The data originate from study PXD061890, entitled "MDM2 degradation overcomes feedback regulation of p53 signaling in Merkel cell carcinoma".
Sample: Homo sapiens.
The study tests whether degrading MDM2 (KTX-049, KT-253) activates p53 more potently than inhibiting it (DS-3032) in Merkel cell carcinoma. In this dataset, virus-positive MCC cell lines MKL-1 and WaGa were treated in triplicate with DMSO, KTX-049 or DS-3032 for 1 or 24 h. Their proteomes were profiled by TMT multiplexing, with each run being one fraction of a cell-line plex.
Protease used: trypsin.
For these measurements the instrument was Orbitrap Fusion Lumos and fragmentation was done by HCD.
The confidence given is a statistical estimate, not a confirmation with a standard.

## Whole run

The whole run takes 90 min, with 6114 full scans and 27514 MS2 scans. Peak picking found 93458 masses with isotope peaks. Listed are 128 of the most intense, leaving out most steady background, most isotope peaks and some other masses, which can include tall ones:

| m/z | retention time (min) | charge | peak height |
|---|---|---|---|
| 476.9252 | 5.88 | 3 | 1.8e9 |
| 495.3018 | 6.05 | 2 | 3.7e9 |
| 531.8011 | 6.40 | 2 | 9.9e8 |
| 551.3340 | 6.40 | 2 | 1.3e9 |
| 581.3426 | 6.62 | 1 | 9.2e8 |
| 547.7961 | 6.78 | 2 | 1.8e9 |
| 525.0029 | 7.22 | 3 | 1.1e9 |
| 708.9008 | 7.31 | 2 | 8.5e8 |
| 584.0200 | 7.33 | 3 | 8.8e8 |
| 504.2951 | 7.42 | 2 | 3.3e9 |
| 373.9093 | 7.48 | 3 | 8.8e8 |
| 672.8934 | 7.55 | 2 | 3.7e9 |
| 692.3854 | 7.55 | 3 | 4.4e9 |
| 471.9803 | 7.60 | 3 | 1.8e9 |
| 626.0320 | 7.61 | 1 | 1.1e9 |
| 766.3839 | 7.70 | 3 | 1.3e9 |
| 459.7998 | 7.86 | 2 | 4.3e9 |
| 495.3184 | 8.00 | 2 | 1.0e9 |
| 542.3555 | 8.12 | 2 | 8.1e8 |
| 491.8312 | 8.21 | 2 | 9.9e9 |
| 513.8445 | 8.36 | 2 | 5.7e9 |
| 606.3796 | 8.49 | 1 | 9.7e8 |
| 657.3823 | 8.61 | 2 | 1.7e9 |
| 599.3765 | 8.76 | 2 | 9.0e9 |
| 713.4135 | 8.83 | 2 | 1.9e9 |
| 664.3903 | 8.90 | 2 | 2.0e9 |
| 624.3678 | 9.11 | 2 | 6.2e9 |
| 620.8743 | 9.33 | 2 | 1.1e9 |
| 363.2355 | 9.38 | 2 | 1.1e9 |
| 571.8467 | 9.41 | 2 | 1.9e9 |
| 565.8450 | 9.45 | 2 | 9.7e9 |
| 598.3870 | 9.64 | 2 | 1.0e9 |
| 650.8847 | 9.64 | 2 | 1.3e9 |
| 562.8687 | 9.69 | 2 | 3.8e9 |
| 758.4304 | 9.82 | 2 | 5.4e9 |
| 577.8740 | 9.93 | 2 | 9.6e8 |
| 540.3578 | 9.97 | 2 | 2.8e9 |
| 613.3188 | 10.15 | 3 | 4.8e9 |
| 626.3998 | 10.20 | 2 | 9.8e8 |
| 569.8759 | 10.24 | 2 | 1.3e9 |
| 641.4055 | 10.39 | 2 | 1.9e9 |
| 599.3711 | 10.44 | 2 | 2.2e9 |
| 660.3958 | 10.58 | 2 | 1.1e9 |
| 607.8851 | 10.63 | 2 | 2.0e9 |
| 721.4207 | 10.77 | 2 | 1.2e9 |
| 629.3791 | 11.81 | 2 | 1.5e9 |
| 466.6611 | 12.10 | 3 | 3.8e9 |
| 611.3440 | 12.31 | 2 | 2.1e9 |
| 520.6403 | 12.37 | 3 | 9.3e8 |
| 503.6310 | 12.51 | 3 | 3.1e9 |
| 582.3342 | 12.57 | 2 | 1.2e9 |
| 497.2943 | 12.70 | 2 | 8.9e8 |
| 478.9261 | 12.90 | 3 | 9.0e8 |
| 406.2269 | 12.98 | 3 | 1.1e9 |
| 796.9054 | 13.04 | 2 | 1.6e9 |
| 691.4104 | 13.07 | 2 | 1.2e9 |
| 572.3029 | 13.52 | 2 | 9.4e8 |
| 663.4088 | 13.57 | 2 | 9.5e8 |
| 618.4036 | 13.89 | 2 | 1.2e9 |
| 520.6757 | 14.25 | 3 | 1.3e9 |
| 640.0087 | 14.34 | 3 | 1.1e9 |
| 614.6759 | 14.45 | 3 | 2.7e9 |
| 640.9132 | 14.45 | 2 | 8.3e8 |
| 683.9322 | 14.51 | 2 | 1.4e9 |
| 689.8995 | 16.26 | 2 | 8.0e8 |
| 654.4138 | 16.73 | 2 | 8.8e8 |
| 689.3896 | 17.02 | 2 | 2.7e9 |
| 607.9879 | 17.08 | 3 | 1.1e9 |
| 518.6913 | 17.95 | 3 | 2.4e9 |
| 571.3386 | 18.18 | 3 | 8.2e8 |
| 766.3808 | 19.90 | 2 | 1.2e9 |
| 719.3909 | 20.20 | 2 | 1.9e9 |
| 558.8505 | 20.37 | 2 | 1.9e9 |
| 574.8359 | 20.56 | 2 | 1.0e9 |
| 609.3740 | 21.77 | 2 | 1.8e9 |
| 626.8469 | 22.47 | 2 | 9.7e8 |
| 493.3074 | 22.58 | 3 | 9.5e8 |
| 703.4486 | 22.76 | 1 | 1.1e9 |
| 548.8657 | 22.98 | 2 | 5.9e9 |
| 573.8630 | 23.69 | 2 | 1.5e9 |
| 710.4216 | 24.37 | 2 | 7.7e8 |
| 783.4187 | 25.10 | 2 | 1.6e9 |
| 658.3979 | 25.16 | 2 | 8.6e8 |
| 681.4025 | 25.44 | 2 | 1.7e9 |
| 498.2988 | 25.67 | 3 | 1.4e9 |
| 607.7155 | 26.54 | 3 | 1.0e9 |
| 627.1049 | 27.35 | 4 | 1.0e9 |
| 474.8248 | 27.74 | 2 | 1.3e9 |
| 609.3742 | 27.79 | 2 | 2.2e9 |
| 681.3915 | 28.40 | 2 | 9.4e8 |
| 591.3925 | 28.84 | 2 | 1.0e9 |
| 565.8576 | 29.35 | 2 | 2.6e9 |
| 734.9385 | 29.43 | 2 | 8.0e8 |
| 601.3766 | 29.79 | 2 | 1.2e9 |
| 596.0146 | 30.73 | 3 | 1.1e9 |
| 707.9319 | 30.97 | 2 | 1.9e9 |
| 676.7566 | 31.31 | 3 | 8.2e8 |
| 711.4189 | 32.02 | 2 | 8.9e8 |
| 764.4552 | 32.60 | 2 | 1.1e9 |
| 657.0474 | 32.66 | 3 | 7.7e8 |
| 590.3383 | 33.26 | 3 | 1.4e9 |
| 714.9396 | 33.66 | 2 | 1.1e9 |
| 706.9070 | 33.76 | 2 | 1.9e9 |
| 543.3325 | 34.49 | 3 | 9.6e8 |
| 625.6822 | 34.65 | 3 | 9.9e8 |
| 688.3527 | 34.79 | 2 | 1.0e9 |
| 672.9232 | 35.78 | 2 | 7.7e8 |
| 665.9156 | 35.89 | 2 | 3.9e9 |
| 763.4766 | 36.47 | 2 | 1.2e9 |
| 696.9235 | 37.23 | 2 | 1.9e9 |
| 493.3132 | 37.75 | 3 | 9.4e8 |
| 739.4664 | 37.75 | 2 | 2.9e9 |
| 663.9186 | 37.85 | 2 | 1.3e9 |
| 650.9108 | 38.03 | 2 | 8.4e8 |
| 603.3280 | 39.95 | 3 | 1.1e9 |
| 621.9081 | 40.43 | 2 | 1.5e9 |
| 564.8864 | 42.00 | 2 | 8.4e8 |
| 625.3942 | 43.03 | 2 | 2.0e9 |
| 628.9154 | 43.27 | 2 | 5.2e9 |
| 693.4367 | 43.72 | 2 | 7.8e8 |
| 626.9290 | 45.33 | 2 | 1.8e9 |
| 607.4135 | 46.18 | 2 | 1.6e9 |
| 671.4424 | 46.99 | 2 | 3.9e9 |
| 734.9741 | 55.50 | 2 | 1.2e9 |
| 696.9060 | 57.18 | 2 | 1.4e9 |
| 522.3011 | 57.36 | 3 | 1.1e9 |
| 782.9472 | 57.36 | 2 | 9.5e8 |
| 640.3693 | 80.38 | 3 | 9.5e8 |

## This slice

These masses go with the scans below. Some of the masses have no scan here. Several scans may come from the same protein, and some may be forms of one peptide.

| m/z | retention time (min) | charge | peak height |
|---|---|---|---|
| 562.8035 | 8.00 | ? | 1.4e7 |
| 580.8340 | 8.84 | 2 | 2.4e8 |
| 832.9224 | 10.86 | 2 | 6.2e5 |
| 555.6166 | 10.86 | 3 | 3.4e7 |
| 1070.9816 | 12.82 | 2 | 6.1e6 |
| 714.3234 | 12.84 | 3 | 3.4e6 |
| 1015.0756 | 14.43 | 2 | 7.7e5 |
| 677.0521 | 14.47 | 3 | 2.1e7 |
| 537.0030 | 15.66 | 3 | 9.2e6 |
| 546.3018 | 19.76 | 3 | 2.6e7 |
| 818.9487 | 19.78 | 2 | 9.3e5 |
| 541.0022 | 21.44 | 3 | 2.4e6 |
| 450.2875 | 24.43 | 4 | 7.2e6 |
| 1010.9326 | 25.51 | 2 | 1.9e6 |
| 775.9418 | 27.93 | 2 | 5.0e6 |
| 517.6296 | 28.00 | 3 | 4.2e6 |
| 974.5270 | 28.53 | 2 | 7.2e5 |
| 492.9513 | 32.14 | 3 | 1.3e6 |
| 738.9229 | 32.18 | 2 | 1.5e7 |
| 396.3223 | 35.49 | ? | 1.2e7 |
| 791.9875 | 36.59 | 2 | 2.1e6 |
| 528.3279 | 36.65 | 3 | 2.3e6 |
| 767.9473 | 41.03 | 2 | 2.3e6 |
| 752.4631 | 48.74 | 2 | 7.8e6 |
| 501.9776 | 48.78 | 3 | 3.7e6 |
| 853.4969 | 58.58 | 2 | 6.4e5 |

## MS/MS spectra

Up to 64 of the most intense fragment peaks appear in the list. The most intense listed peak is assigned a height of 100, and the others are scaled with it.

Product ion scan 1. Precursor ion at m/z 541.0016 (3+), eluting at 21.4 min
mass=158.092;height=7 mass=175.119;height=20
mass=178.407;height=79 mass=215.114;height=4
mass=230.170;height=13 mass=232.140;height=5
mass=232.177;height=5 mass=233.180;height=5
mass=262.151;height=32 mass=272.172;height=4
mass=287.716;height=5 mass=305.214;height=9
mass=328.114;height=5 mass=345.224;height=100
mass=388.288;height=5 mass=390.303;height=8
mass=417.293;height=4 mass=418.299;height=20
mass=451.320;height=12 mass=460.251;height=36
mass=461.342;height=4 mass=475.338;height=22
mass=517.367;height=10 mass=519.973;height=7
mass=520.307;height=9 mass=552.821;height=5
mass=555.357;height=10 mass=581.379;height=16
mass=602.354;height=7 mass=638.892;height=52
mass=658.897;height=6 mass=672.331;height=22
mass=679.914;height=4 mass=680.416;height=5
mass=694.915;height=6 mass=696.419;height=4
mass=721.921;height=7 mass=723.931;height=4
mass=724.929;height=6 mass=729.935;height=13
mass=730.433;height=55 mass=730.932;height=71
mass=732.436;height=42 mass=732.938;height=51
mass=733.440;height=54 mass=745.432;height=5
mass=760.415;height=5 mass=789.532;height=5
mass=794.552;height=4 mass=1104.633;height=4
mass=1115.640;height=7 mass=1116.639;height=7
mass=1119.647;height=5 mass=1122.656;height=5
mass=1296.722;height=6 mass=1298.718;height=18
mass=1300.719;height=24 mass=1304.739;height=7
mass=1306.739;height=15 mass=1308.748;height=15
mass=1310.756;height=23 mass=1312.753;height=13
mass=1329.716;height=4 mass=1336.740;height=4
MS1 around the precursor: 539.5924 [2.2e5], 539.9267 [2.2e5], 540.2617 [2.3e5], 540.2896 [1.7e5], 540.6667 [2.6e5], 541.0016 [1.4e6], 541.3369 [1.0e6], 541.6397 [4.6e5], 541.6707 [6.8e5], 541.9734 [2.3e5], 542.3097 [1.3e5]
Fragment annotation:
- y1, 175.119
- y2, 232.140
- y3, 345.224
- y4, 460.251
- y6, 672.331
- y7, 1104.633
- y7++, 552.821
- y8++, 602.354
- b1, 418.299
- b2, 517.367
- b3++, 475.338
- b5++, 581.379
- b6++, 638.892
- y1-NH3, 158.092
- y2-NH3, 215.114
- a1, 390.303
- PDD internal, 328.114
- K(+304.21)PDD internal, 760.415
- whole tag, 305.214
Sequence: (+304.21)-LVK(+304.21)PDDIGR
Reliability: 0.99
Source protein: F-box only protein 5 (FBXO5, Q9UKT4)

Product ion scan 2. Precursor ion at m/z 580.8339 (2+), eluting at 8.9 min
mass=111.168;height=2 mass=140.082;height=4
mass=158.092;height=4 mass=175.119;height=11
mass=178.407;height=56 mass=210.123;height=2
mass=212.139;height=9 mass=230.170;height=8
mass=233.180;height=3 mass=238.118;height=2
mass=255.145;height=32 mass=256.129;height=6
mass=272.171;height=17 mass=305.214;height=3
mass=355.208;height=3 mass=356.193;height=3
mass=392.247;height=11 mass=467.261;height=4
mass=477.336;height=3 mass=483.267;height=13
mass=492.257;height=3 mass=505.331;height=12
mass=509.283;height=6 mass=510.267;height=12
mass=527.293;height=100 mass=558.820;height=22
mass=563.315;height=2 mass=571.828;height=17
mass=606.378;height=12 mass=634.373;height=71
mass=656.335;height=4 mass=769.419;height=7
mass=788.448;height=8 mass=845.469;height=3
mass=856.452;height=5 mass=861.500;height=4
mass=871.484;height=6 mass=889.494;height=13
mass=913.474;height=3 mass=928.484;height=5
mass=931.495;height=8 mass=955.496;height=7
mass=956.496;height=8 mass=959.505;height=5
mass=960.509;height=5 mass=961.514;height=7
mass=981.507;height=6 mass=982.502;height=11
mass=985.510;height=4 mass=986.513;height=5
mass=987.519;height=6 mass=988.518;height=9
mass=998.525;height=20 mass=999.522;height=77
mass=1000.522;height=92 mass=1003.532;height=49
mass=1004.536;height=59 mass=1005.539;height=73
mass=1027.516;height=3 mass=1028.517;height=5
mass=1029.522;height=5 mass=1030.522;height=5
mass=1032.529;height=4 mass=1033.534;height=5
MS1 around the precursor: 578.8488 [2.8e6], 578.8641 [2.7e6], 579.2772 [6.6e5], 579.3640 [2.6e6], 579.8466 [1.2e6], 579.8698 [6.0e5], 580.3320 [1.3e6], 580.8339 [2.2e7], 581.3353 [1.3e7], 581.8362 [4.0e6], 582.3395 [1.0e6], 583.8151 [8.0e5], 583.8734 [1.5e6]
Fragment annotation:
- y1, 175.119
- y2, 272.171
- y5, 527.293
- y6, 656.335
- y7, 769.419
- b1, 392.247
- b2, 505.331
- b3, 634.373
- b5, 788.448
- b6, 889.494
- y1-NH3, 158.092
- y2-NH3, 255.145
- y3-H2O, 355.208
- y3-NH3, 356.193
- y5-H2O, 509.283
- y5-NH3, 510.267
- b6-H2O, 871.484
- a2, 477.336
- a3, 606.378
- a6, 861.500
- prec-H2O++, 571.828
- PGT-H2O internal, 238.118
- PGT internal, 256.129
- whole tag, 305.214
Sequence: (+304.21)-SLEPGTPR
Reliability: 0.99
Source protein: Galactokinase (GALK1, P51570)

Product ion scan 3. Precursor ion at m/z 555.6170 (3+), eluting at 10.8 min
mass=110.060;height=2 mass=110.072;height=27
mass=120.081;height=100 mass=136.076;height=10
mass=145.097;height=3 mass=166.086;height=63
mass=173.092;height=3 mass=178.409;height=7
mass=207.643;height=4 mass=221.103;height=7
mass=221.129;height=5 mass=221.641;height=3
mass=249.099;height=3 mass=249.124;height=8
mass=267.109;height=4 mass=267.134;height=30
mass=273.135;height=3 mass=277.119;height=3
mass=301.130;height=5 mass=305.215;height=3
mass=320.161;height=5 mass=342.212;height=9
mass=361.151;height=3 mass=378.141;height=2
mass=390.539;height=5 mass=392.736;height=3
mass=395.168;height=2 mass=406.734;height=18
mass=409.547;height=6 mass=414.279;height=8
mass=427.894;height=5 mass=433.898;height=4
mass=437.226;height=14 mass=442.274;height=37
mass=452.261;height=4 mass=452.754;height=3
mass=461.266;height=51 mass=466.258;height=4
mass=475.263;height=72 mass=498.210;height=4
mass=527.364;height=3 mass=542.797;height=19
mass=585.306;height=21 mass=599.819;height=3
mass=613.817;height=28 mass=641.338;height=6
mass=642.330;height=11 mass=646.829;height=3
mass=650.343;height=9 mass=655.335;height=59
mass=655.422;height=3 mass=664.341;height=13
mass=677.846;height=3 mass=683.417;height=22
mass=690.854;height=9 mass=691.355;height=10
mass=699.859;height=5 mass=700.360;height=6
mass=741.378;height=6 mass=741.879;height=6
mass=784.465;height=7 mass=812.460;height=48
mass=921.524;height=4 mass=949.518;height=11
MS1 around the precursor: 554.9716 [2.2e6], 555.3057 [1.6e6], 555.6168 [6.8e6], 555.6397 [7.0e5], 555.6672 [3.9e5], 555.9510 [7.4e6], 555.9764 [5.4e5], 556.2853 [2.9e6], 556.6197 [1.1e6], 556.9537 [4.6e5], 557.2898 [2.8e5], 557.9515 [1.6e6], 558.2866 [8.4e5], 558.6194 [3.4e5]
Fragment annotation:
- y1, 166.086
- y2, 267.134
- b1, 442.274
- b1++, 221.641
- b3, 683.417
- b3++, 342.212
- b4, 812.460
- b4++, 406.734
- b5, 949.518
- b5++, 475.263
- b7++, 585.306
- b8++, 613.817
- b9++, 664.341
- b10++, 699.859
- y2-H2O, 249.124
- y3-H2O, 320.161
- b5-H2O++, 466.258
- b9-H2O++, 655.335
- b10-H2O++, 690.854
- b11-H2O++, 741.378
- a1, 414.279
- a2, 527.364
- a3, 655.422
- a4, 784.465
- a5, 921.524
- TA-CO internal, 145.097
- TA internal, 173.092
- EH-H2O internal, 249.099
- EH internal, 267.109
- HY-CO internal, 273.135
- HY internal, 301.130
- QEH internal, 395.168
- Imm-H, 110.072
- Imm-F, 120.081
- Imm-Y, 136.076
- whole tag, 305.215
- b10-H2O++ isotope, 691.355
- b10++ isotope, 700.360
- b11-H2O++ isotope, 741.879
Sequence: (+304.21)-HIQEHYGGTATF
Reliability: 0.99
Source protein: Galactokinase (GALK1, P51570)

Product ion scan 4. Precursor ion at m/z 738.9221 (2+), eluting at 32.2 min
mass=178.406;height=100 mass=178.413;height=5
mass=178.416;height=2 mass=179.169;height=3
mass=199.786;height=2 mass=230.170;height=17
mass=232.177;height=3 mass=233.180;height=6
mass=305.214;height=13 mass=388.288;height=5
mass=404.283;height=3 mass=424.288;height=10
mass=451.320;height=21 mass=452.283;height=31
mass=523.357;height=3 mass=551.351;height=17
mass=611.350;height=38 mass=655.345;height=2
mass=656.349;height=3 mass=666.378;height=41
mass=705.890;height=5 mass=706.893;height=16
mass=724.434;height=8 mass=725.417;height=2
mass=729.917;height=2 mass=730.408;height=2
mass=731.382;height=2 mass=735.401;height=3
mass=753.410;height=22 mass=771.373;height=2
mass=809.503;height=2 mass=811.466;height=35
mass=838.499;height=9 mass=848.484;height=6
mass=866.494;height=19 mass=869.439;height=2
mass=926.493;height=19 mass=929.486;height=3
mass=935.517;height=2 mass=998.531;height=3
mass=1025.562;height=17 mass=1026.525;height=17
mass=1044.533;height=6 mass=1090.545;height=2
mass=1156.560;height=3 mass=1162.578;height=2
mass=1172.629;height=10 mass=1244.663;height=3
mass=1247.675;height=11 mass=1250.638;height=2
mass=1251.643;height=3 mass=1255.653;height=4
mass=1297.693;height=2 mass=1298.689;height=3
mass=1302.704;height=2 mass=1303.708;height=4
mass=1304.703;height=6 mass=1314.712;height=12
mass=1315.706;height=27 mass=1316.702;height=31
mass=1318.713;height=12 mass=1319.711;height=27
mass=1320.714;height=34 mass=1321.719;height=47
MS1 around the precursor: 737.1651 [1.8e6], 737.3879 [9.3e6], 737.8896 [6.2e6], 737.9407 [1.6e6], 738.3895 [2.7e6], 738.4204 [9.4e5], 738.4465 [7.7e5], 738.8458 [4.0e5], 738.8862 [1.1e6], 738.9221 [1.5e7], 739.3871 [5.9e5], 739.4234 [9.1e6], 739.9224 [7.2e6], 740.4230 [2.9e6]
Fragment annotation:
- y1, 451.320
- y2, 611.350
- y3, 724.434
- y4, 811.466
- y5, 926.493
- y6, 1025.562
- b1, 452.283
- b2, 551.351
- b3, 666.378
- b4, 753.410
- b5, 866.494
- b6, 1026.525
- b4-H2O, 735.401
- b5-H2O, 848.484
- a1, 424.288
- a2, 523.357
- a4, 725.417
- a5, 838.499
- a6, 998.531
- prec-H2O++, 729.917
- prec-NH3++, 730.408
- whole tag, 305.214
Sequence: (+304.21)-FVDSIC(+57.02)K(+304.21)
Reliability: 0.99
Source protein: Transmembrane protein 135 (TMEM135, Q86UB9)

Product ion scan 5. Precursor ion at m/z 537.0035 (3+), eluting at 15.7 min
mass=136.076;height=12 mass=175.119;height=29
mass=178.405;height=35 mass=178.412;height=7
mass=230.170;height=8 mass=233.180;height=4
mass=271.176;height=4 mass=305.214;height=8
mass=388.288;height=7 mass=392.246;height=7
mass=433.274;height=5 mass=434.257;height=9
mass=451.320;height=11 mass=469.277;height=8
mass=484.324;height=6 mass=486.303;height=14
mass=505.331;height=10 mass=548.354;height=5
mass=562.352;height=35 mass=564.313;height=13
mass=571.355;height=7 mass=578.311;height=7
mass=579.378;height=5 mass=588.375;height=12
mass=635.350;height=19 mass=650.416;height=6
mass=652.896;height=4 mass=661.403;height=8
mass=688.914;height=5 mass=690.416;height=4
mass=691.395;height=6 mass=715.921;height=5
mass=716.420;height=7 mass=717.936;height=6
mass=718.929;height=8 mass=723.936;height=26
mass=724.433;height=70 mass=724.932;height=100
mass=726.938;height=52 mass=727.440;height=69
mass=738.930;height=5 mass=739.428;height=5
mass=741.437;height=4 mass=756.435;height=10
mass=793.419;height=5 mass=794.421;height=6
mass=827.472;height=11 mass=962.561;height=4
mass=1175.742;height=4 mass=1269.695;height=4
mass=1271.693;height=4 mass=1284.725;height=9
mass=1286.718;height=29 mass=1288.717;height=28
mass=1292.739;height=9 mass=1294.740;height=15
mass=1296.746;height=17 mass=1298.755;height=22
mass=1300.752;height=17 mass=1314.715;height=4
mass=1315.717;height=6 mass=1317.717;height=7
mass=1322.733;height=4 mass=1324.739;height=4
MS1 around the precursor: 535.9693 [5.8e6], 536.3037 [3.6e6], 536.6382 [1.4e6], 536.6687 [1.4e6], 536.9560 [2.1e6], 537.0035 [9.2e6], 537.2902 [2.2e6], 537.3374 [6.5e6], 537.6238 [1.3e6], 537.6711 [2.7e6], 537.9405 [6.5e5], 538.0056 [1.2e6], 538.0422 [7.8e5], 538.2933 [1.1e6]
Fragment annotation:
- y1, 175.119
- y4, 486.303
- y8, 1175.742
- y8++, 588.375
- b1, 434.257
- b3, 578.311
- b4, 691.395
- b5++, 562.352
- b7++, 661.403
- y2-NH3, 271.176
- y4-NH3, 469.277
- whole tag, 305.214
Sequence: (+304.21)-ESGLK(+304.21)PTLR
Reliability: 0.99
Source protein: Zinc finger protein 106 (ZNF106, Q9H2Y7)

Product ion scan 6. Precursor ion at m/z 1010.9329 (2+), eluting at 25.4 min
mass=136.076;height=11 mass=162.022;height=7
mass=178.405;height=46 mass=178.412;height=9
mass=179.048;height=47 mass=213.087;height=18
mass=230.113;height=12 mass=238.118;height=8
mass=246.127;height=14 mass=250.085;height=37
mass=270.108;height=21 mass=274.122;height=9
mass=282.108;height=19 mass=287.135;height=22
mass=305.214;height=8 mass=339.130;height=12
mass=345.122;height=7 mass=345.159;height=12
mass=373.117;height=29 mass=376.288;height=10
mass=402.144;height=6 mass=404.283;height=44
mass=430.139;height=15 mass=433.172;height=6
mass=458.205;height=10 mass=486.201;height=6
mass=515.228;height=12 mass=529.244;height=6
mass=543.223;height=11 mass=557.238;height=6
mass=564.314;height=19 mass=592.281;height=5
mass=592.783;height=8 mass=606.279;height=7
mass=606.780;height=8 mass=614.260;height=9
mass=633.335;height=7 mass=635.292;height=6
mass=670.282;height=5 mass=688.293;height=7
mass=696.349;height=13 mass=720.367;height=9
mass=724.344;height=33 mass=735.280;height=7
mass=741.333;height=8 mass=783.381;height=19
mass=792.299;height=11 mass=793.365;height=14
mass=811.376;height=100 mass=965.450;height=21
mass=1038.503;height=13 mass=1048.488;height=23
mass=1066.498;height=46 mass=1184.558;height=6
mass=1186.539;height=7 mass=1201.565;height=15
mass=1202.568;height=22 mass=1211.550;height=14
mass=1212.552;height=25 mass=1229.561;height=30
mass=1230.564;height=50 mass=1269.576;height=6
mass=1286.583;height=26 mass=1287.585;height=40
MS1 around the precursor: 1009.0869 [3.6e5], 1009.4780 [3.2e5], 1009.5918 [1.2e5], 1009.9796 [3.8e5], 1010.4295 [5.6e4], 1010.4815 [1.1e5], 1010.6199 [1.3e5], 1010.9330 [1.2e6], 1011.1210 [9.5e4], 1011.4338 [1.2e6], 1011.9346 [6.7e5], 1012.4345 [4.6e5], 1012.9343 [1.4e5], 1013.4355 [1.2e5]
Fragment annotation:
- y1, 179.048
- y2, 250.085
- y6, 735.280
- y7, 792.299
- b1, 404.283
- b2, 564.314
- b3, 724.344
- b4, 811.376
- b6, 965.450
- b7, 1066.498
- b8, 1229.561
- b9, 1286.583
- y3-H2O, 345.159
- b4-H2O, 793.365
- b7-H2O, 1048.488
- b8-H2O, 1211.550
- a1, 376.288
- a3, 696.349
- a4, 783.381
- a7, 1038.503
- a8, 1201.565
- PD internal, 213.087
- C(+57.02)L-CO internal, 246.127
- GPD internal, 270.108
- C(+57.02)L internal, 274.122
- C(+57.02)SP internal, 345.122
- PDC(+57.02) internal, 373.117
- C(+57.02)SPG internal, 402.144
- GPDC(+57.02) internal, 430.139
- YGPD internal, 433.172
- PDC(+57.02)L internal, 486.201
- PDC(+57.02)LA internal, 557.238
- Imm-Y, 136.076
- whole tag, 305.214
- a8 isotope, 1202.568
- b9 isotope, 1287.585
Sequence: (+304.21)-VC(+57.02)C(+57.02)SPGTYGPDC(+57.02)LAC(+57.02)
Reliability: 0.99
Source protein: Protein disulfide isomerase CRELD2 (CRELD2, Q6UXH1)

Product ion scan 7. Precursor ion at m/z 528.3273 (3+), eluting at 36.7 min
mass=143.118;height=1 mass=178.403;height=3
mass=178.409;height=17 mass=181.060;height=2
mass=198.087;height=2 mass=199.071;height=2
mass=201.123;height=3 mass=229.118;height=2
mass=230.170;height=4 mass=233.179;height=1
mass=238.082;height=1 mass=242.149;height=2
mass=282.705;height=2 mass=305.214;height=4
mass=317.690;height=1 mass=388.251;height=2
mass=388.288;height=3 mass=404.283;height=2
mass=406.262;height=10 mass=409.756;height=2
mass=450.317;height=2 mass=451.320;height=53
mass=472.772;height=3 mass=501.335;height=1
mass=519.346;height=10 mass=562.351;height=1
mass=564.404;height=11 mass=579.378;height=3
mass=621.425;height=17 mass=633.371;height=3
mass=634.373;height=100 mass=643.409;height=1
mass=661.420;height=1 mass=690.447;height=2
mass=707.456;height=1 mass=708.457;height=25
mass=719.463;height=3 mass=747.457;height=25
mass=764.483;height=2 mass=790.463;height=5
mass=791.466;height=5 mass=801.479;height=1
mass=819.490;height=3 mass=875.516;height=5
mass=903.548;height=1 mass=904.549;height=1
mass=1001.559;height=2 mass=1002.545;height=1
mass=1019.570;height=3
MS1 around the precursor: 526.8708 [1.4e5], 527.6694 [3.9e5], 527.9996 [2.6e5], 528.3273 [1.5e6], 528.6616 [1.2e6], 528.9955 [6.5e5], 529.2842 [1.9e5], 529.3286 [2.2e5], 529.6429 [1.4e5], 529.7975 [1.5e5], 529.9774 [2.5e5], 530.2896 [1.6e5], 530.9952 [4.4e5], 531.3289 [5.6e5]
Fragment annotation:
- y1, 451.320
- y2, 564.404
- y2++, 282.705
- y3, 621.425
- y4, 708.457
- b1, 406.262
- b2, 519.346
- b3, 634.373
- b4, 747.457
- b5, 875.516
- b7, 1019.570
- y4-H2O, 690.447
- y5-NH3, 819.490
- y5-H2O++, 409.756
- b2-H2O, 501.335
- b7-H2O, 1001.559
- b7-NH3, 1002.545
- a4, 719.463
- LD-CO internal, 201.123
- LD internal, 229.118
- LQ internal, 242.149
- whole tag, 305.214
Sequence: (+304.21)-TLDLQSGLK(+304.21)
Reliability: 0.99
Source protein: Zinc finger protein 106 (ZNF106, Q9H2Y7)

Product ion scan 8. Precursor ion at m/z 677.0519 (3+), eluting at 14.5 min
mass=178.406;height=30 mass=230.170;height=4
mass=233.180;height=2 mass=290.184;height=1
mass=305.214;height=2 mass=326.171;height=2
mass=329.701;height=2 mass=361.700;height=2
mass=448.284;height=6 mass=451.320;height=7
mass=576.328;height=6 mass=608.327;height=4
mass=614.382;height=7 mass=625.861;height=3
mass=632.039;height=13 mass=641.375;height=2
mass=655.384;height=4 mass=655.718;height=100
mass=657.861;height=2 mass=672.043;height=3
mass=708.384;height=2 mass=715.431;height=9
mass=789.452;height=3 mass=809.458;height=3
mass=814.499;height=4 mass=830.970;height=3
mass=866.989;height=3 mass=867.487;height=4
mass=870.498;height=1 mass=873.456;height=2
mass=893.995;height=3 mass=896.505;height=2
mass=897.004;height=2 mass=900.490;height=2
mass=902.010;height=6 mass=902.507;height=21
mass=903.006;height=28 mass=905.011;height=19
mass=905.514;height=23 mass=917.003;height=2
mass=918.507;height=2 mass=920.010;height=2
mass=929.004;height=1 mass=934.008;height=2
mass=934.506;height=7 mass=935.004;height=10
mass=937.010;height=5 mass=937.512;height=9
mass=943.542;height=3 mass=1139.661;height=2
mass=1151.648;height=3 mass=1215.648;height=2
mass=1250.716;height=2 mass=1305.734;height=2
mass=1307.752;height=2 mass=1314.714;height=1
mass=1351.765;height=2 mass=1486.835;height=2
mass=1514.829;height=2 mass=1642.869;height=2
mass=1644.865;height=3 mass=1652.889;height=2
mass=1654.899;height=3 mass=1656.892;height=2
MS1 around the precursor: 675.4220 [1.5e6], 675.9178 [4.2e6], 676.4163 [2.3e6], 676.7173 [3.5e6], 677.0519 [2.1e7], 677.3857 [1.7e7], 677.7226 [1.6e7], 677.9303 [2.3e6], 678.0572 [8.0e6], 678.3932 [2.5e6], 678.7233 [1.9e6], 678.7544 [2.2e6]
Fragment annotation:
- y1, 451.320
- y2, 614.382
- y3, 715.431
- y4, 814.499
- y5, 943.542
- y7, 1139.661
- y9, 1307.752
- y11++, 789.452
- b3++, 361.700
- b8, 1215.648
- b8++, 608.327
- b9, 1314.714
- b9++, 657.861
- b10++, 708.384
- b5-NH3, 873.456
- b8-CH4SO, 1151.648
- b9-CH4SO, 1250.716
- b10-CH4SO, 1351.765
- b11-CH4SO, 1514.829
- prec-CH4SO+++, 655.718
- whole tag, 305.214
Sequence: (+304.21)-M(+15.99)NRPAPVEVTYK(+304.21)
Reliability: 0.90
Source protein: Protein tyrosine phosphatase type IVA 1 (PTP4A1, Q93096)

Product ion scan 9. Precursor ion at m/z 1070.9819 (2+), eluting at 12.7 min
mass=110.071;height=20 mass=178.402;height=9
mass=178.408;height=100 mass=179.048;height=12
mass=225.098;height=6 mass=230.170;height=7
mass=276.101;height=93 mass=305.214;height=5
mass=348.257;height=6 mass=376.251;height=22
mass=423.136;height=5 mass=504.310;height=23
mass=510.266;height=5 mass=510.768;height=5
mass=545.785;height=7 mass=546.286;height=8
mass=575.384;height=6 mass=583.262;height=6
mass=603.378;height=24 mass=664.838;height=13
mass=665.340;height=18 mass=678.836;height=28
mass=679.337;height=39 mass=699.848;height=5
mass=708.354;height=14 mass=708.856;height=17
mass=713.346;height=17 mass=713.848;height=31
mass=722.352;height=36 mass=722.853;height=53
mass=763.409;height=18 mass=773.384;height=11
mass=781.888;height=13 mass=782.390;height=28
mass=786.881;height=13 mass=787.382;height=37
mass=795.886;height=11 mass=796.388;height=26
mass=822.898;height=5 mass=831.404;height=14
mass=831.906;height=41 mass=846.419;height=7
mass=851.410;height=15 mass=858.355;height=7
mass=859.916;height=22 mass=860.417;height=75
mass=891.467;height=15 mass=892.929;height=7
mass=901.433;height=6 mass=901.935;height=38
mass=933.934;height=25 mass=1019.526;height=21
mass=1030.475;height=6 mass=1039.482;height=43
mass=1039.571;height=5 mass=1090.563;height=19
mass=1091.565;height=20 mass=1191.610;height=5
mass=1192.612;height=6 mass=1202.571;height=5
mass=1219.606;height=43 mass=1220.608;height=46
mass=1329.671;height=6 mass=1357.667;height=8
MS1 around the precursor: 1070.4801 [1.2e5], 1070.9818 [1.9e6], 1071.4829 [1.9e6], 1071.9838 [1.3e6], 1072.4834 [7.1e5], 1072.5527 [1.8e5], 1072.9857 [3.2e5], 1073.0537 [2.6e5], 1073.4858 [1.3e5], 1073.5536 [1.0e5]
Fragment annotation:
- y1, 179.048
- y2, 276.101
- y3, 423.136
- b1, 376.251
- b2, 504.310
- b3, 603.378
- b4, 763.409
- b5, 891.467
- b6, 1019.526
- b7, 1090.563
- b8, 1219.606
- b9++, 678.836
- b10++, 722.352
- b11++, 795.886
- b12++, 831.404
- b13++, 859.916
- y8-CH4SO, 858.355
- b8-NH3, 1202.571
- b10-H2O++, 713.346
- b11-H2O++, 786.881
- b12-NH3++, 822.898
- b13-NH3++, 851.410
- a1, 348.257
- a3, 575.384
- a8, 1191.610
- HS internal, 225.098
- Imm-H, 110.071
- whole tag, 305.214
- b9++ isotope, 679.337
- b10++ isotope, 722.853
- b7 isotope, 1091.565
- a8 isotope, 1192.612
- b8 isotope, 1220.608
Sequence: (+304.21)-AQVC(+57.02)QQAEHSFAGM(+15.99)PC(+57.02)
Reliability: 0.99
Source protein: Galactokinase (GALK1, P51570)

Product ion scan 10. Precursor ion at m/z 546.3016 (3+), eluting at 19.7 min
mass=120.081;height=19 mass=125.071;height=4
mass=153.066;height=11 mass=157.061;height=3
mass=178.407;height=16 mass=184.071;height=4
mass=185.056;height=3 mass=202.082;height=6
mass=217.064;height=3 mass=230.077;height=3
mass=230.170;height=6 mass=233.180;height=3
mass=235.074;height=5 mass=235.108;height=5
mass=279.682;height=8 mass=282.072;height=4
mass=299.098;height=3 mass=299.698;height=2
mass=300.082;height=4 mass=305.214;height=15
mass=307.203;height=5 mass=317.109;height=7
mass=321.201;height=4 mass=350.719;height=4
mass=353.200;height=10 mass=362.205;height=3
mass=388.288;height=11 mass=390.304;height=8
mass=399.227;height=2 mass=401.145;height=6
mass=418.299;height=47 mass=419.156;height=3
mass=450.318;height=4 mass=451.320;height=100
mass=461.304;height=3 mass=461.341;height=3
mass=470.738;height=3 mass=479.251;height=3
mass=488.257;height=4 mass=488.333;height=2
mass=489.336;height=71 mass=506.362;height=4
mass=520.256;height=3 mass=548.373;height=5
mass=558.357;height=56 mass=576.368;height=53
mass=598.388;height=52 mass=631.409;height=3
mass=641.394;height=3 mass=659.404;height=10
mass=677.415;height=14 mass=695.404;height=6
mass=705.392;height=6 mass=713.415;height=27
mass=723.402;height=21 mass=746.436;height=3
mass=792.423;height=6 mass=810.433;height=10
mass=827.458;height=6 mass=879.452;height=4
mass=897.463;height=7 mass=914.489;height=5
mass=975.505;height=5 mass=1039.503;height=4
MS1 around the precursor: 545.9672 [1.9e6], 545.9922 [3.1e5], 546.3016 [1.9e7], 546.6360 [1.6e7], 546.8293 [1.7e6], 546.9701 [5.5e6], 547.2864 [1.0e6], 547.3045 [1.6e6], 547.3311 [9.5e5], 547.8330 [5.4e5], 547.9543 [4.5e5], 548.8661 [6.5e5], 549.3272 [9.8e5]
Fragment annotation:
- y1, 451.320
- y2, 598.388
- y2++, 299.698
- y3, 713.415
- y4, 827.458
- y5, 914.489
- b1, 418.299
- b2, 489.336
- b3, 576.368
- b4, 723.402
- b5, 810.433
- b7, 1039.503
- y3-H2O, 695.404
- y5-NH3, 897.463
- b3-H2O, 558.357
- b4-CH4SO, 659.404
- b4-H2O, 705.392
- b5-CH4SO, 746.436
- b5-H2O, 792.423
- b7-CH4SO, 975.505
- a1, 390.304
- a2, 461.341
- a3, 548.373
- SN-H2O internal, 184.071
- SN internal, 202.082
- SM(+15.99)-H2O internal, 217.064
- ND internal, 230.077
- SM(+15.99) internal, 235.074
- SND-H2O internal, 299.098
- SND internal, 317.109
- Imm-F, 120.081
- whole tag, 305.214
Sequence: (+304.21)-LASM(+15.99)SNDFK(+304.21)
Reliability: 0.99
Source protein: Syntaxin-5 (STX5, Q13190)

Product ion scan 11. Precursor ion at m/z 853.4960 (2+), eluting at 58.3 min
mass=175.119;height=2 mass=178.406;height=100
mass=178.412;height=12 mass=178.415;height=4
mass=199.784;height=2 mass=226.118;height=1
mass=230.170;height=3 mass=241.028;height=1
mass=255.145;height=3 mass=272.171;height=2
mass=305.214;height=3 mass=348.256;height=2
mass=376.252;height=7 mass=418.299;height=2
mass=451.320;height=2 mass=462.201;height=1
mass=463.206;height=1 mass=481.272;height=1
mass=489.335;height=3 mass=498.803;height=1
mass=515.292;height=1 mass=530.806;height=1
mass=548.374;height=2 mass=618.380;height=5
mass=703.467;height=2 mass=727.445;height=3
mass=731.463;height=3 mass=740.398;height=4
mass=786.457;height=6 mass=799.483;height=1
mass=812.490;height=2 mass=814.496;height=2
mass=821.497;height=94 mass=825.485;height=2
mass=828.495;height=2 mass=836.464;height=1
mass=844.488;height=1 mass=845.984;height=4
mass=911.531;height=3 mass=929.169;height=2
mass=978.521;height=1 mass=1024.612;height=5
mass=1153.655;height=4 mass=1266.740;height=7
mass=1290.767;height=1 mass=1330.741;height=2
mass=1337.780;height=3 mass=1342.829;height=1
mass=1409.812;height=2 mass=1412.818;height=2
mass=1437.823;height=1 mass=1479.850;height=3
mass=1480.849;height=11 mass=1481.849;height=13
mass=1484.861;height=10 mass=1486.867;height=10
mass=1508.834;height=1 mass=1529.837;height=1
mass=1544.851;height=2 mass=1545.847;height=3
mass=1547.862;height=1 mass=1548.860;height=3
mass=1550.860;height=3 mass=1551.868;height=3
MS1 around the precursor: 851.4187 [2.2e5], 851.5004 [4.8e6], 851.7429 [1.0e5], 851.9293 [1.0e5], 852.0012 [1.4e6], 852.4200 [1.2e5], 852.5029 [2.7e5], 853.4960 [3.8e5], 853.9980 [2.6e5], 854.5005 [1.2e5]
Fragment annotation:
- y1, 175.119
- y2, 272.171
- y5, 515.292
- y7, 727.445
- y8, 828.495
- y12, 1330.741
- b1, 376.252
- b2, 489.335
- b3, 618.380
- b4, 731.463
- b9, 1290.767
- y2-NH3, 255.145
- y9-CH4SO, 911.531
- y10-CH4SO, 1024.612
- y11-CH4SO, 1153.655
- y12-CH4SO, 1266.740
- b5-CH4SO, 814.496
- a1, 348.256
- a4, 703.467
- prec-CH4SO++, 821.497
- prec-H2O++, 844.488
- whole tag, 305.214
Sequence: (+304.21)-ALELM(+15.99)TVLVGSPR
Reliability: 0.90
Source protein: Galactokinase (GALK1, P51570)

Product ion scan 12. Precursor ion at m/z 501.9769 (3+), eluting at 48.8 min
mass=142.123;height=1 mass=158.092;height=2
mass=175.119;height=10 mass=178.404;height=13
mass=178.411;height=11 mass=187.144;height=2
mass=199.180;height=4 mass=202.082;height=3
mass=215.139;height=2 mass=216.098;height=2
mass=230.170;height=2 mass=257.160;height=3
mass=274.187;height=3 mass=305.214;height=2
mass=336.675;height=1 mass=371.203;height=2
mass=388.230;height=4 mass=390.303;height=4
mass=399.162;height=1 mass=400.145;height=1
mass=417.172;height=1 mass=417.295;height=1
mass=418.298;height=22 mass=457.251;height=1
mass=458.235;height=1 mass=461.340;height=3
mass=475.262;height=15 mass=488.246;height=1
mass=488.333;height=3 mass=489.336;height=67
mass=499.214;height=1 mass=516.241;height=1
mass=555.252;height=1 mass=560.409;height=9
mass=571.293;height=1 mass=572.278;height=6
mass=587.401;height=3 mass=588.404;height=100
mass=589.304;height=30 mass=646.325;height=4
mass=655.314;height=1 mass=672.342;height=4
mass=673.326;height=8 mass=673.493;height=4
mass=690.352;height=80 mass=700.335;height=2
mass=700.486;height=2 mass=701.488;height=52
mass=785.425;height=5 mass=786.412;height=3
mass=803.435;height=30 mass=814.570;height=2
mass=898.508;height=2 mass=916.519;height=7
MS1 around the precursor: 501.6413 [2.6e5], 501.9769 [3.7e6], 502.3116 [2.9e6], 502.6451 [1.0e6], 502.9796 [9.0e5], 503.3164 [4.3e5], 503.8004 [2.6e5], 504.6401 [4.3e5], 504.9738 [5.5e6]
Fragment annotation:
- y1, 175.119
- y2, 274.187
- y3, 388.230
- y4, 475.262
- y5, 589.304
- y6, 690.352
- y7, 803.435
- y8, 916.519
- b1, 418.298
- b2, 489.336
- b3, 588.404
- b4, 701.488
- b5, 814.570
- y1-NH3, 158.092
- y2-NH3, 257.160
- y3-NH3, 371.203
- y4-H2O, 457.251
- y4-NH3, 458.235
- y5-H2O, 571.293
- y5-NH3, 572.278
- y6-H2O, 672.342
- y6-NH3, 673.326
- y6-H2O++, 336.675
- y7-H2O, 785.425
- y7-NH3, 786.412
- y8-H2O, 898.508
- a1, 390.303
- a2, 461.340
- a3, 560.409
- a4, 673.493
- IT-CO internal, 187.144
- NS internal, 202.082
- IT internal, 215.139
- TN internal, 216.098
- TNSN internal, 417.172
- whole tag, 305.214
Sequence: (+304.21)-LAVLITNSNVR
Reliability: 0.99
Source protein: Galactokinase (GALK1, P51570)

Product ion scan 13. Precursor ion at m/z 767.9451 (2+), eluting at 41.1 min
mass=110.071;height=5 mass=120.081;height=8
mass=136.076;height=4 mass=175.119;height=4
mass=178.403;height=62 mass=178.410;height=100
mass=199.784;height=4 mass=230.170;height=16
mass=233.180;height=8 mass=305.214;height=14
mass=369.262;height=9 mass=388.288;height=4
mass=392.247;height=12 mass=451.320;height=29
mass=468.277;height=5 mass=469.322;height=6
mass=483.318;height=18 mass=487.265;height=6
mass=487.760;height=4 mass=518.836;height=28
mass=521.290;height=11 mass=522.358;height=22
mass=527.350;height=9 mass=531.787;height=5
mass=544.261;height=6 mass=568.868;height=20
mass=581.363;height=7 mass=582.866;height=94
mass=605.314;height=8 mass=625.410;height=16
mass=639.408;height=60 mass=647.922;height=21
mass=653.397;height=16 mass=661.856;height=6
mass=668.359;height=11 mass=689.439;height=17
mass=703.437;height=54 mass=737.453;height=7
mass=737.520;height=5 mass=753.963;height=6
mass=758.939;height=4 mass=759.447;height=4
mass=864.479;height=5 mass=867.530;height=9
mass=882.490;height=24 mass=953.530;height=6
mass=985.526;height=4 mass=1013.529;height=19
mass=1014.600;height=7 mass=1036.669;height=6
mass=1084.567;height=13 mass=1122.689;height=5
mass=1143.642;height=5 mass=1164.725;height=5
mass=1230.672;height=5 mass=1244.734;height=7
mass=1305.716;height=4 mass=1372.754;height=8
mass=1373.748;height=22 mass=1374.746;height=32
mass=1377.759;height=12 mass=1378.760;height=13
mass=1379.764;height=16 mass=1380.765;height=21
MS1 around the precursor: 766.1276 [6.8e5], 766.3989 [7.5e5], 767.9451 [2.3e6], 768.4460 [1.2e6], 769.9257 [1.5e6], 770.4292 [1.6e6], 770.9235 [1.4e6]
Fragment annotation:
- y1, 451.320
- y2, 522.358
- y3, 653.397
- y5, 867.530
- y6, 1014.600
- y7, 1143.642
- b1, 392.247
- b2, 521.290
- b3, 668.359
- b5, 882.490
- b6, 1013.529
- b7, 1084.567
- b5-H2O, 864.479
- prec-H2O++, 758.939
- Imm-F, 120.081
- whole tag, 305.214
- prec-H2O++ isotope, 759.447
Sequence: (+304.21)-SEFTLMAK(+304.21)
Reliability: 0.99
Source protein: Syntaxin-5 (STX5, Q13190)

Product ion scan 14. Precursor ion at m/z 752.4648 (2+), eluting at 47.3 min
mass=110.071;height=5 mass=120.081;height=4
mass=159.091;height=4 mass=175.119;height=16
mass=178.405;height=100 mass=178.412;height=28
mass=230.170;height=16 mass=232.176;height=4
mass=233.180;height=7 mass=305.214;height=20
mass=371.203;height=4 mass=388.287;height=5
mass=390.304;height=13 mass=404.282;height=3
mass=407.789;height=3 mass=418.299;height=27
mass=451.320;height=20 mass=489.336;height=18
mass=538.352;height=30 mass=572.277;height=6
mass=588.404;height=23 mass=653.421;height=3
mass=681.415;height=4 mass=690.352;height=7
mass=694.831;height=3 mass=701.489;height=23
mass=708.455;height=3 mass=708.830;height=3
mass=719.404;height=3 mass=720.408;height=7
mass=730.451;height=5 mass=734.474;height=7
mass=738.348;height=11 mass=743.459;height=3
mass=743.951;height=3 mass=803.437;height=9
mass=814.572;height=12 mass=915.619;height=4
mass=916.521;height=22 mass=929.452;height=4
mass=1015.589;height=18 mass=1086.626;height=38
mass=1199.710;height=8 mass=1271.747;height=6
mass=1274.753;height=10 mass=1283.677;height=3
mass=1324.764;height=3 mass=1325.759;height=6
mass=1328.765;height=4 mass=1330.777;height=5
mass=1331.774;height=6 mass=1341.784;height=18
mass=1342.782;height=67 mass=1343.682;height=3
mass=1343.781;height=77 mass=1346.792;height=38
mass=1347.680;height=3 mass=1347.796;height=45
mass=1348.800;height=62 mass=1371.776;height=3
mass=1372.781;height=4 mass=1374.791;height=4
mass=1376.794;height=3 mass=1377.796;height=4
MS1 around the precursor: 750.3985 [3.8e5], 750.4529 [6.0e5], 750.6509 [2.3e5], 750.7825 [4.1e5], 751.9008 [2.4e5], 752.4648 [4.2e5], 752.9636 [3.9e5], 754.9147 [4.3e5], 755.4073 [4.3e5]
Same neutral mass as scan 12, at another charge, but 2 min earlier. Shared peaks include that scan's b2, b3, b4, b5, y1, y6, y7 and y8.
Fragment annotation:
- y1, 175.119
- y6, 690.352
- y7, 803.437
- y8, 916.521
- y9, 1015.589
- y10, 1086.626
- b1, 418.299
- b2, 489.336
- b3, 588.404
- b4, 701.489
- b5, 814.572
- b6, 915.619
- y3-NH3, 371.203
- y5-NH3, 572.277
- a1, 390.304
- prec-H2O++, 743.459
- prec-NH3++, 743.951
- whole tag, 305.214
Sequence: (+304.21)-LAVLITNSNVR
Reliability: 0.99
Source protein: Galactokinase (GALK1, P51570)

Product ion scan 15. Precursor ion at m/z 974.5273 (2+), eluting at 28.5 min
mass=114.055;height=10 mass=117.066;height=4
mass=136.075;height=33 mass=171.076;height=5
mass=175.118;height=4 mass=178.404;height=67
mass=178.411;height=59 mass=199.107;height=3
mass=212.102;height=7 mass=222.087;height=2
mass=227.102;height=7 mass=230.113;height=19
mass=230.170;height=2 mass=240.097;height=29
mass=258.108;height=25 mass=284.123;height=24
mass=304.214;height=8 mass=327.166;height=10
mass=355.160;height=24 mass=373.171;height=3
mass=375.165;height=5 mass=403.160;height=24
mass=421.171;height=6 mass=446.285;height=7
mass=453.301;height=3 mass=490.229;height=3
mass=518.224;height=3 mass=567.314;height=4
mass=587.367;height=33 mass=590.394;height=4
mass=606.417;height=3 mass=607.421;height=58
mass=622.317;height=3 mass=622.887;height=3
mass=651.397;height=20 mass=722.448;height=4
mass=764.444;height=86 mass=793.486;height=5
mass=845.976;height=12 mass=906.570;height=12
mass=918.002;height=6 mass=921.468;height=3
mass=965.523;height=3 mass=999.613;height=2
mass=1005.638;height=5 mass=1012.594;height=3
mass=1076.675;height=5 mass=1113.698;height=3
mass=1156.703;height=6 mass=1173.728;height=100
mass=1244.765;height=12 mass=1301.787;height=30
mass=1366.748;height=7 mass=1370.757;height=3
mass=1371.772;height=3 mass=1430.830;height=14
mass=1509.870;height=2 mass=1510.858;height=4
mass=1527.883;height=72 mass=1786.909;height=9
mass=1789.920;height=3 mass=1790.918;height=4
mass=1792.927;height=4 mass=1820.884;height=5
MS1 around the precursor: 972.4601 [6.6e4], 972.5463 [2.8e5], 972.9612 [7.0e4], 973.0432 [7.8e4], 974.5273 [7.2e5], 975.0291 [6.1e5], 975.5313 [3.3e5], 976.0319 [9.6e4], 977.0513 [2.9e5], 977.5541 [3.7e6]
Fragment annotation:
- y1, 175.118
- y2, 607.421
- y3, 722.448
- y4, 793.486
- y5, 906.570
- y6, 1005.638
- y7, 1076.675
- y8, 1173.728
- y8++, 587.367
- y9, 1244.765
- y9++, 622.887
- y10, 1301.787
- y10++, 651.397
- y11, 1430.830
- y12, 1527.883
- y12++, 764.444
- y13++, 845.976
- y15++, 918.002
- b1, 114.055
- b2, 171.076
- b3, 258.108
- b4, 421.171
- b5, 518.224
- y2-NH3, 590.394
- y8-NH3, 1156.703
- y12-H2O, 1509.870
- y12-NH3, 1510.858
- b3-H2O, 240.097
- b4-H2O, 403.160
- a3, 230.113
- a5, 490.229
- prec-H2O++, 965.523
- PE-CO internal, 199.107
- PE internal, 227.102
- PEG internal, 284.123
- PEGA internal, 355.160
- PAVLAD internal, 567.314
- Imm-Y, 136.075
Sequence: (+42.01)-AGSYPEGAPAVLADK(+304.21)R
Reliability: 0.99
Source protein: tRNA N(3)-cytidine methyltransferase METTL2A (METTL2A, Q96IZ6)

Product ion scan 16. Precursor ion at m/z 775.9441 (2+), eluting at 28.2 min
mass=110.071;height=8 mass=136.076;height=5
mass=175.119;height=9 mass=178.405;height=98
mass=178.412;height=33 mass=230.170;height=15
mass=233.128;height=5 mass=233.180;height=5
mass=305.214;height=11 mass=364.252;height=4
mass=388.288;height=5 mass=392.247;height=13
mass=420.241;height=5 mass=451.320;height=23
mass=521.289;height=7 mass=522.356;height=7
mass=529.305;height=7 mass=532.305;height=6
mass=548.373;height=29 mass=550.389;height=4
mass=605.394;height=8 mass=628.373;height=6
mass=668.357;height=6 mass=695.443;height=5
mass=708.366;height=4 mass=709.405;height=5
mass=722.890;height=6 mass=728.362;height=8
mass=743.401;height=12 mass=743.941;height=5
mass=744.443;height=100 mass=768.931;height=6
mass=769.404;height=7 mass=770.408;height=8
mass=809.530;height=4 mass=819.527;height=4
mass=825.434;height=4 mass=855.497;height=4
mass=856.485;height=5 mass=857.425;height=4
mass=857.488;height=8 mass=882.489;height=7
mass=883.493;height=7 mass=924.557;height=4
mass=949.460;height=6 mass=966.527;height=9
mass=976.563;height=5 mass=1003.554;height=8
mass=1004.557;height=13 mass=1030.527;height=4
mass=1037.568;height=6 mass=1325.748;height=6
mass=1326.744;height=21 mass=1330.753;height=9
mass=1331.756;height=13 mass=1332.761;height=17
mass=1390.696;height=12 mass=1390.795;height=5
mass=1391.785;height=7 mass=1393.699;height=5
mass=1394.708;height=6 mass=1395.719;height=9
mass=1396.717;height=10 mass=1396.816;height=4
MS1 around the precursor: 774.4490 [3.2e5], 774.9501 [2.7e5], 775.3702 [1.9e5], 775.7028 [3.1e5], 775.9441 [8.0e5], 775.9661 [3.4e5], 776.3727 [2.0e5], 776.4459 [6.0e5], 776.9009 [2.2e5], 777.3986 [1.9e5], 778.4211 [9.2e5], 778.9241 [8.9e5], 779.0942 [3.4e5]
Against scan 13, the neutral mass is about 16.00 Da heavier. Shared peaks include that scan's b1, b2, b3, b5, y1 and y2.
Fragment annotation:
- y1, 451.320
- y2, 522.356
- b1, 392.247
- b2, 521.289
- b3, 668.357
- b4, 769.404
- b5, 882.489
- y3-CH4SO, 605.394
- y5-CH4SO, 819.527
- a1, 364.252
- prec-CH4SO++, 743.941
- whole tag, 305.214
- b5 isotope, 883.493
Sequence: (+304.21)-SEFTLM(+15.99)AK(+304.21)
Reliability: 0.90
Source protein: Syntaxin-5 (STX5, Q13190)

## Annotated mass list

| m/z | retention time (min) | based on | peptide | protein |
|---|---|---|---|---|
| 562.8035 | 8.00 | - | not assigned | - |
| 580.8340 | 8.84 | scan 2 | (+304.21)-SLEPGTPR | GALK1 |
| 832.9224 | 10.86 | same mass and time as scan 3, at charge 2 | (+304.21)-HIQEHYGGTATF | GALK1 |
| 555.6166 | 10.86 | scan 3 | (+304.21)-HIQEHYGGTATF | GALK1 |
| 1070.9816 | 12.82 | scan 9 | (+304.21)-AQVC(+57.02)QQAEHSFAGM(+15.99)PC(+57.02) | GALK1 |
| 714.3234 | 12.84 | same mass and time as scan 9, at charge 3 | (+304.21)-AQVC(+57.02)QQAEHSFAGM(+15.99)PC(+57.02) | GALK1 |
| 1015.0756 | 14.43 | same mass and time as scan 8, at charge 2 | (+304.21)-M(+15.99)NRPAPVEVTYK(+304.21) | PTP4A1 |
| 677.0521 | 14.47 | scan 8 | (+304.21)-M(+15.99)NRPAPVEVTYK(+304.21) | PTP4A1 |
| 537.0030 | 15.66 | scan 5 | (+304.21)-ESGLK(+304.21)PTLR | ZNF106 |
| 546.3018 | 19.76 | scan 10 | (+304.21)-LASM(+15.99)SNDFK(+304.21) | STX5 |
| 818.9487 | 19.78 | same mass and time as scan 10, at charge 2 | (+304.21)-LASM(+15.99)SNDFK(+304.21) | STX5 |
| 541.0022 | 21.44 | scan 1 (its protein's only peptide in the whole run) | (+304.21)-LVK(+304.21)PDDIGR | FBXO5 (rests on one peptide) |
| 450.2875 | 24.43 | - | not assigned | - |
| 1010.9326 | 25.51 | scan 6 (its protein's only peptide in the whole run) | (+304.21)-VC(+57.02)C(+57.02)SPGTYGPDC(+57.02)LAC(+57.02) | CRELD2 (rests on one peptide) |
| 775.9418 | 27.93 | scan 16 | (+304.21)-SEFTLM(+15.99)AK(+304.21) | STX5 |
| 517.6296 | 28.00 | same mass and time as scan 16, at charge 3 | (+304.21)-SEFTLM(+15.99)AK(+304.21) | STX5 |
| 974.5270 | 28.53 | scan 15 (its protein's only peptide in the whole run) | (+42.01)-AGSYPEGAPAVLADK(+304.21)R | METTL2A (rests on one peptide) |
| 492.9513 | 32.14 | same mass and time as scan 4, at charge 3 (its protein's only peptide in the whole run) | (+304.21)-FVDSIC(+57.02)K(+304.21) | TMEM135 (rests on one peptide) |
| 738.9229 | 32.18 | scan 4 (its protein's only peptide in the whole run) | (+304.21)-FVDSIC(+57.02)K(+304.21) | TMEM135 (rests on one peptide) |
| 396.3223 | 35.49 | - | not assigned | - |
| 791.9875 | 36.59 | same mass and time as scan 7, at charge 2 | (+304.21)-TLDLQSGLK(+304.21) | ZNF106 |
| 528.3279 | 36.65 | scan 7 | (+304.21)-TLDLQSGLK(+304.21) | ZNF106 |
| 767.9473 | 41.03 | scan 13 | (+304.21)-SEFTLMAK(+304.21) | STX5 |
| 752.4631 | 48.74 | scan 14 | (+304.21)-LAVLITNSNVR | GALK1 |
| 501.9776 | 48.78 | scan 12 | (+304.21)-LAVLITNSNVR | GALK1 |
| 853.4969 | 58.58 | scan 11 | (+304.21)-ALELM(+15.99)TVLVGSPR | GALK1 |

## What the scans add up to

- Scans 2, 3, 9, 11, 12 and 14: 5 peptides of Galactokinase (GALK1, P51570). These scans cover residues 56-68, 98-105, 167-182, 218-228 and 367-378 of its 392 residues.
- Scans 5 and 7: 2 peptides of Zinc finger protein 106 (ZNF106, Q9H2Y7). These scans cover residues 357-365 and 771-779 of its 1883 residues.
- Scans 10, 13 and 16: 2 peptides of Syntaxin-5 (STX5, Q13190). These scans cover residues 92-99 and 183-191 of its 355 residues.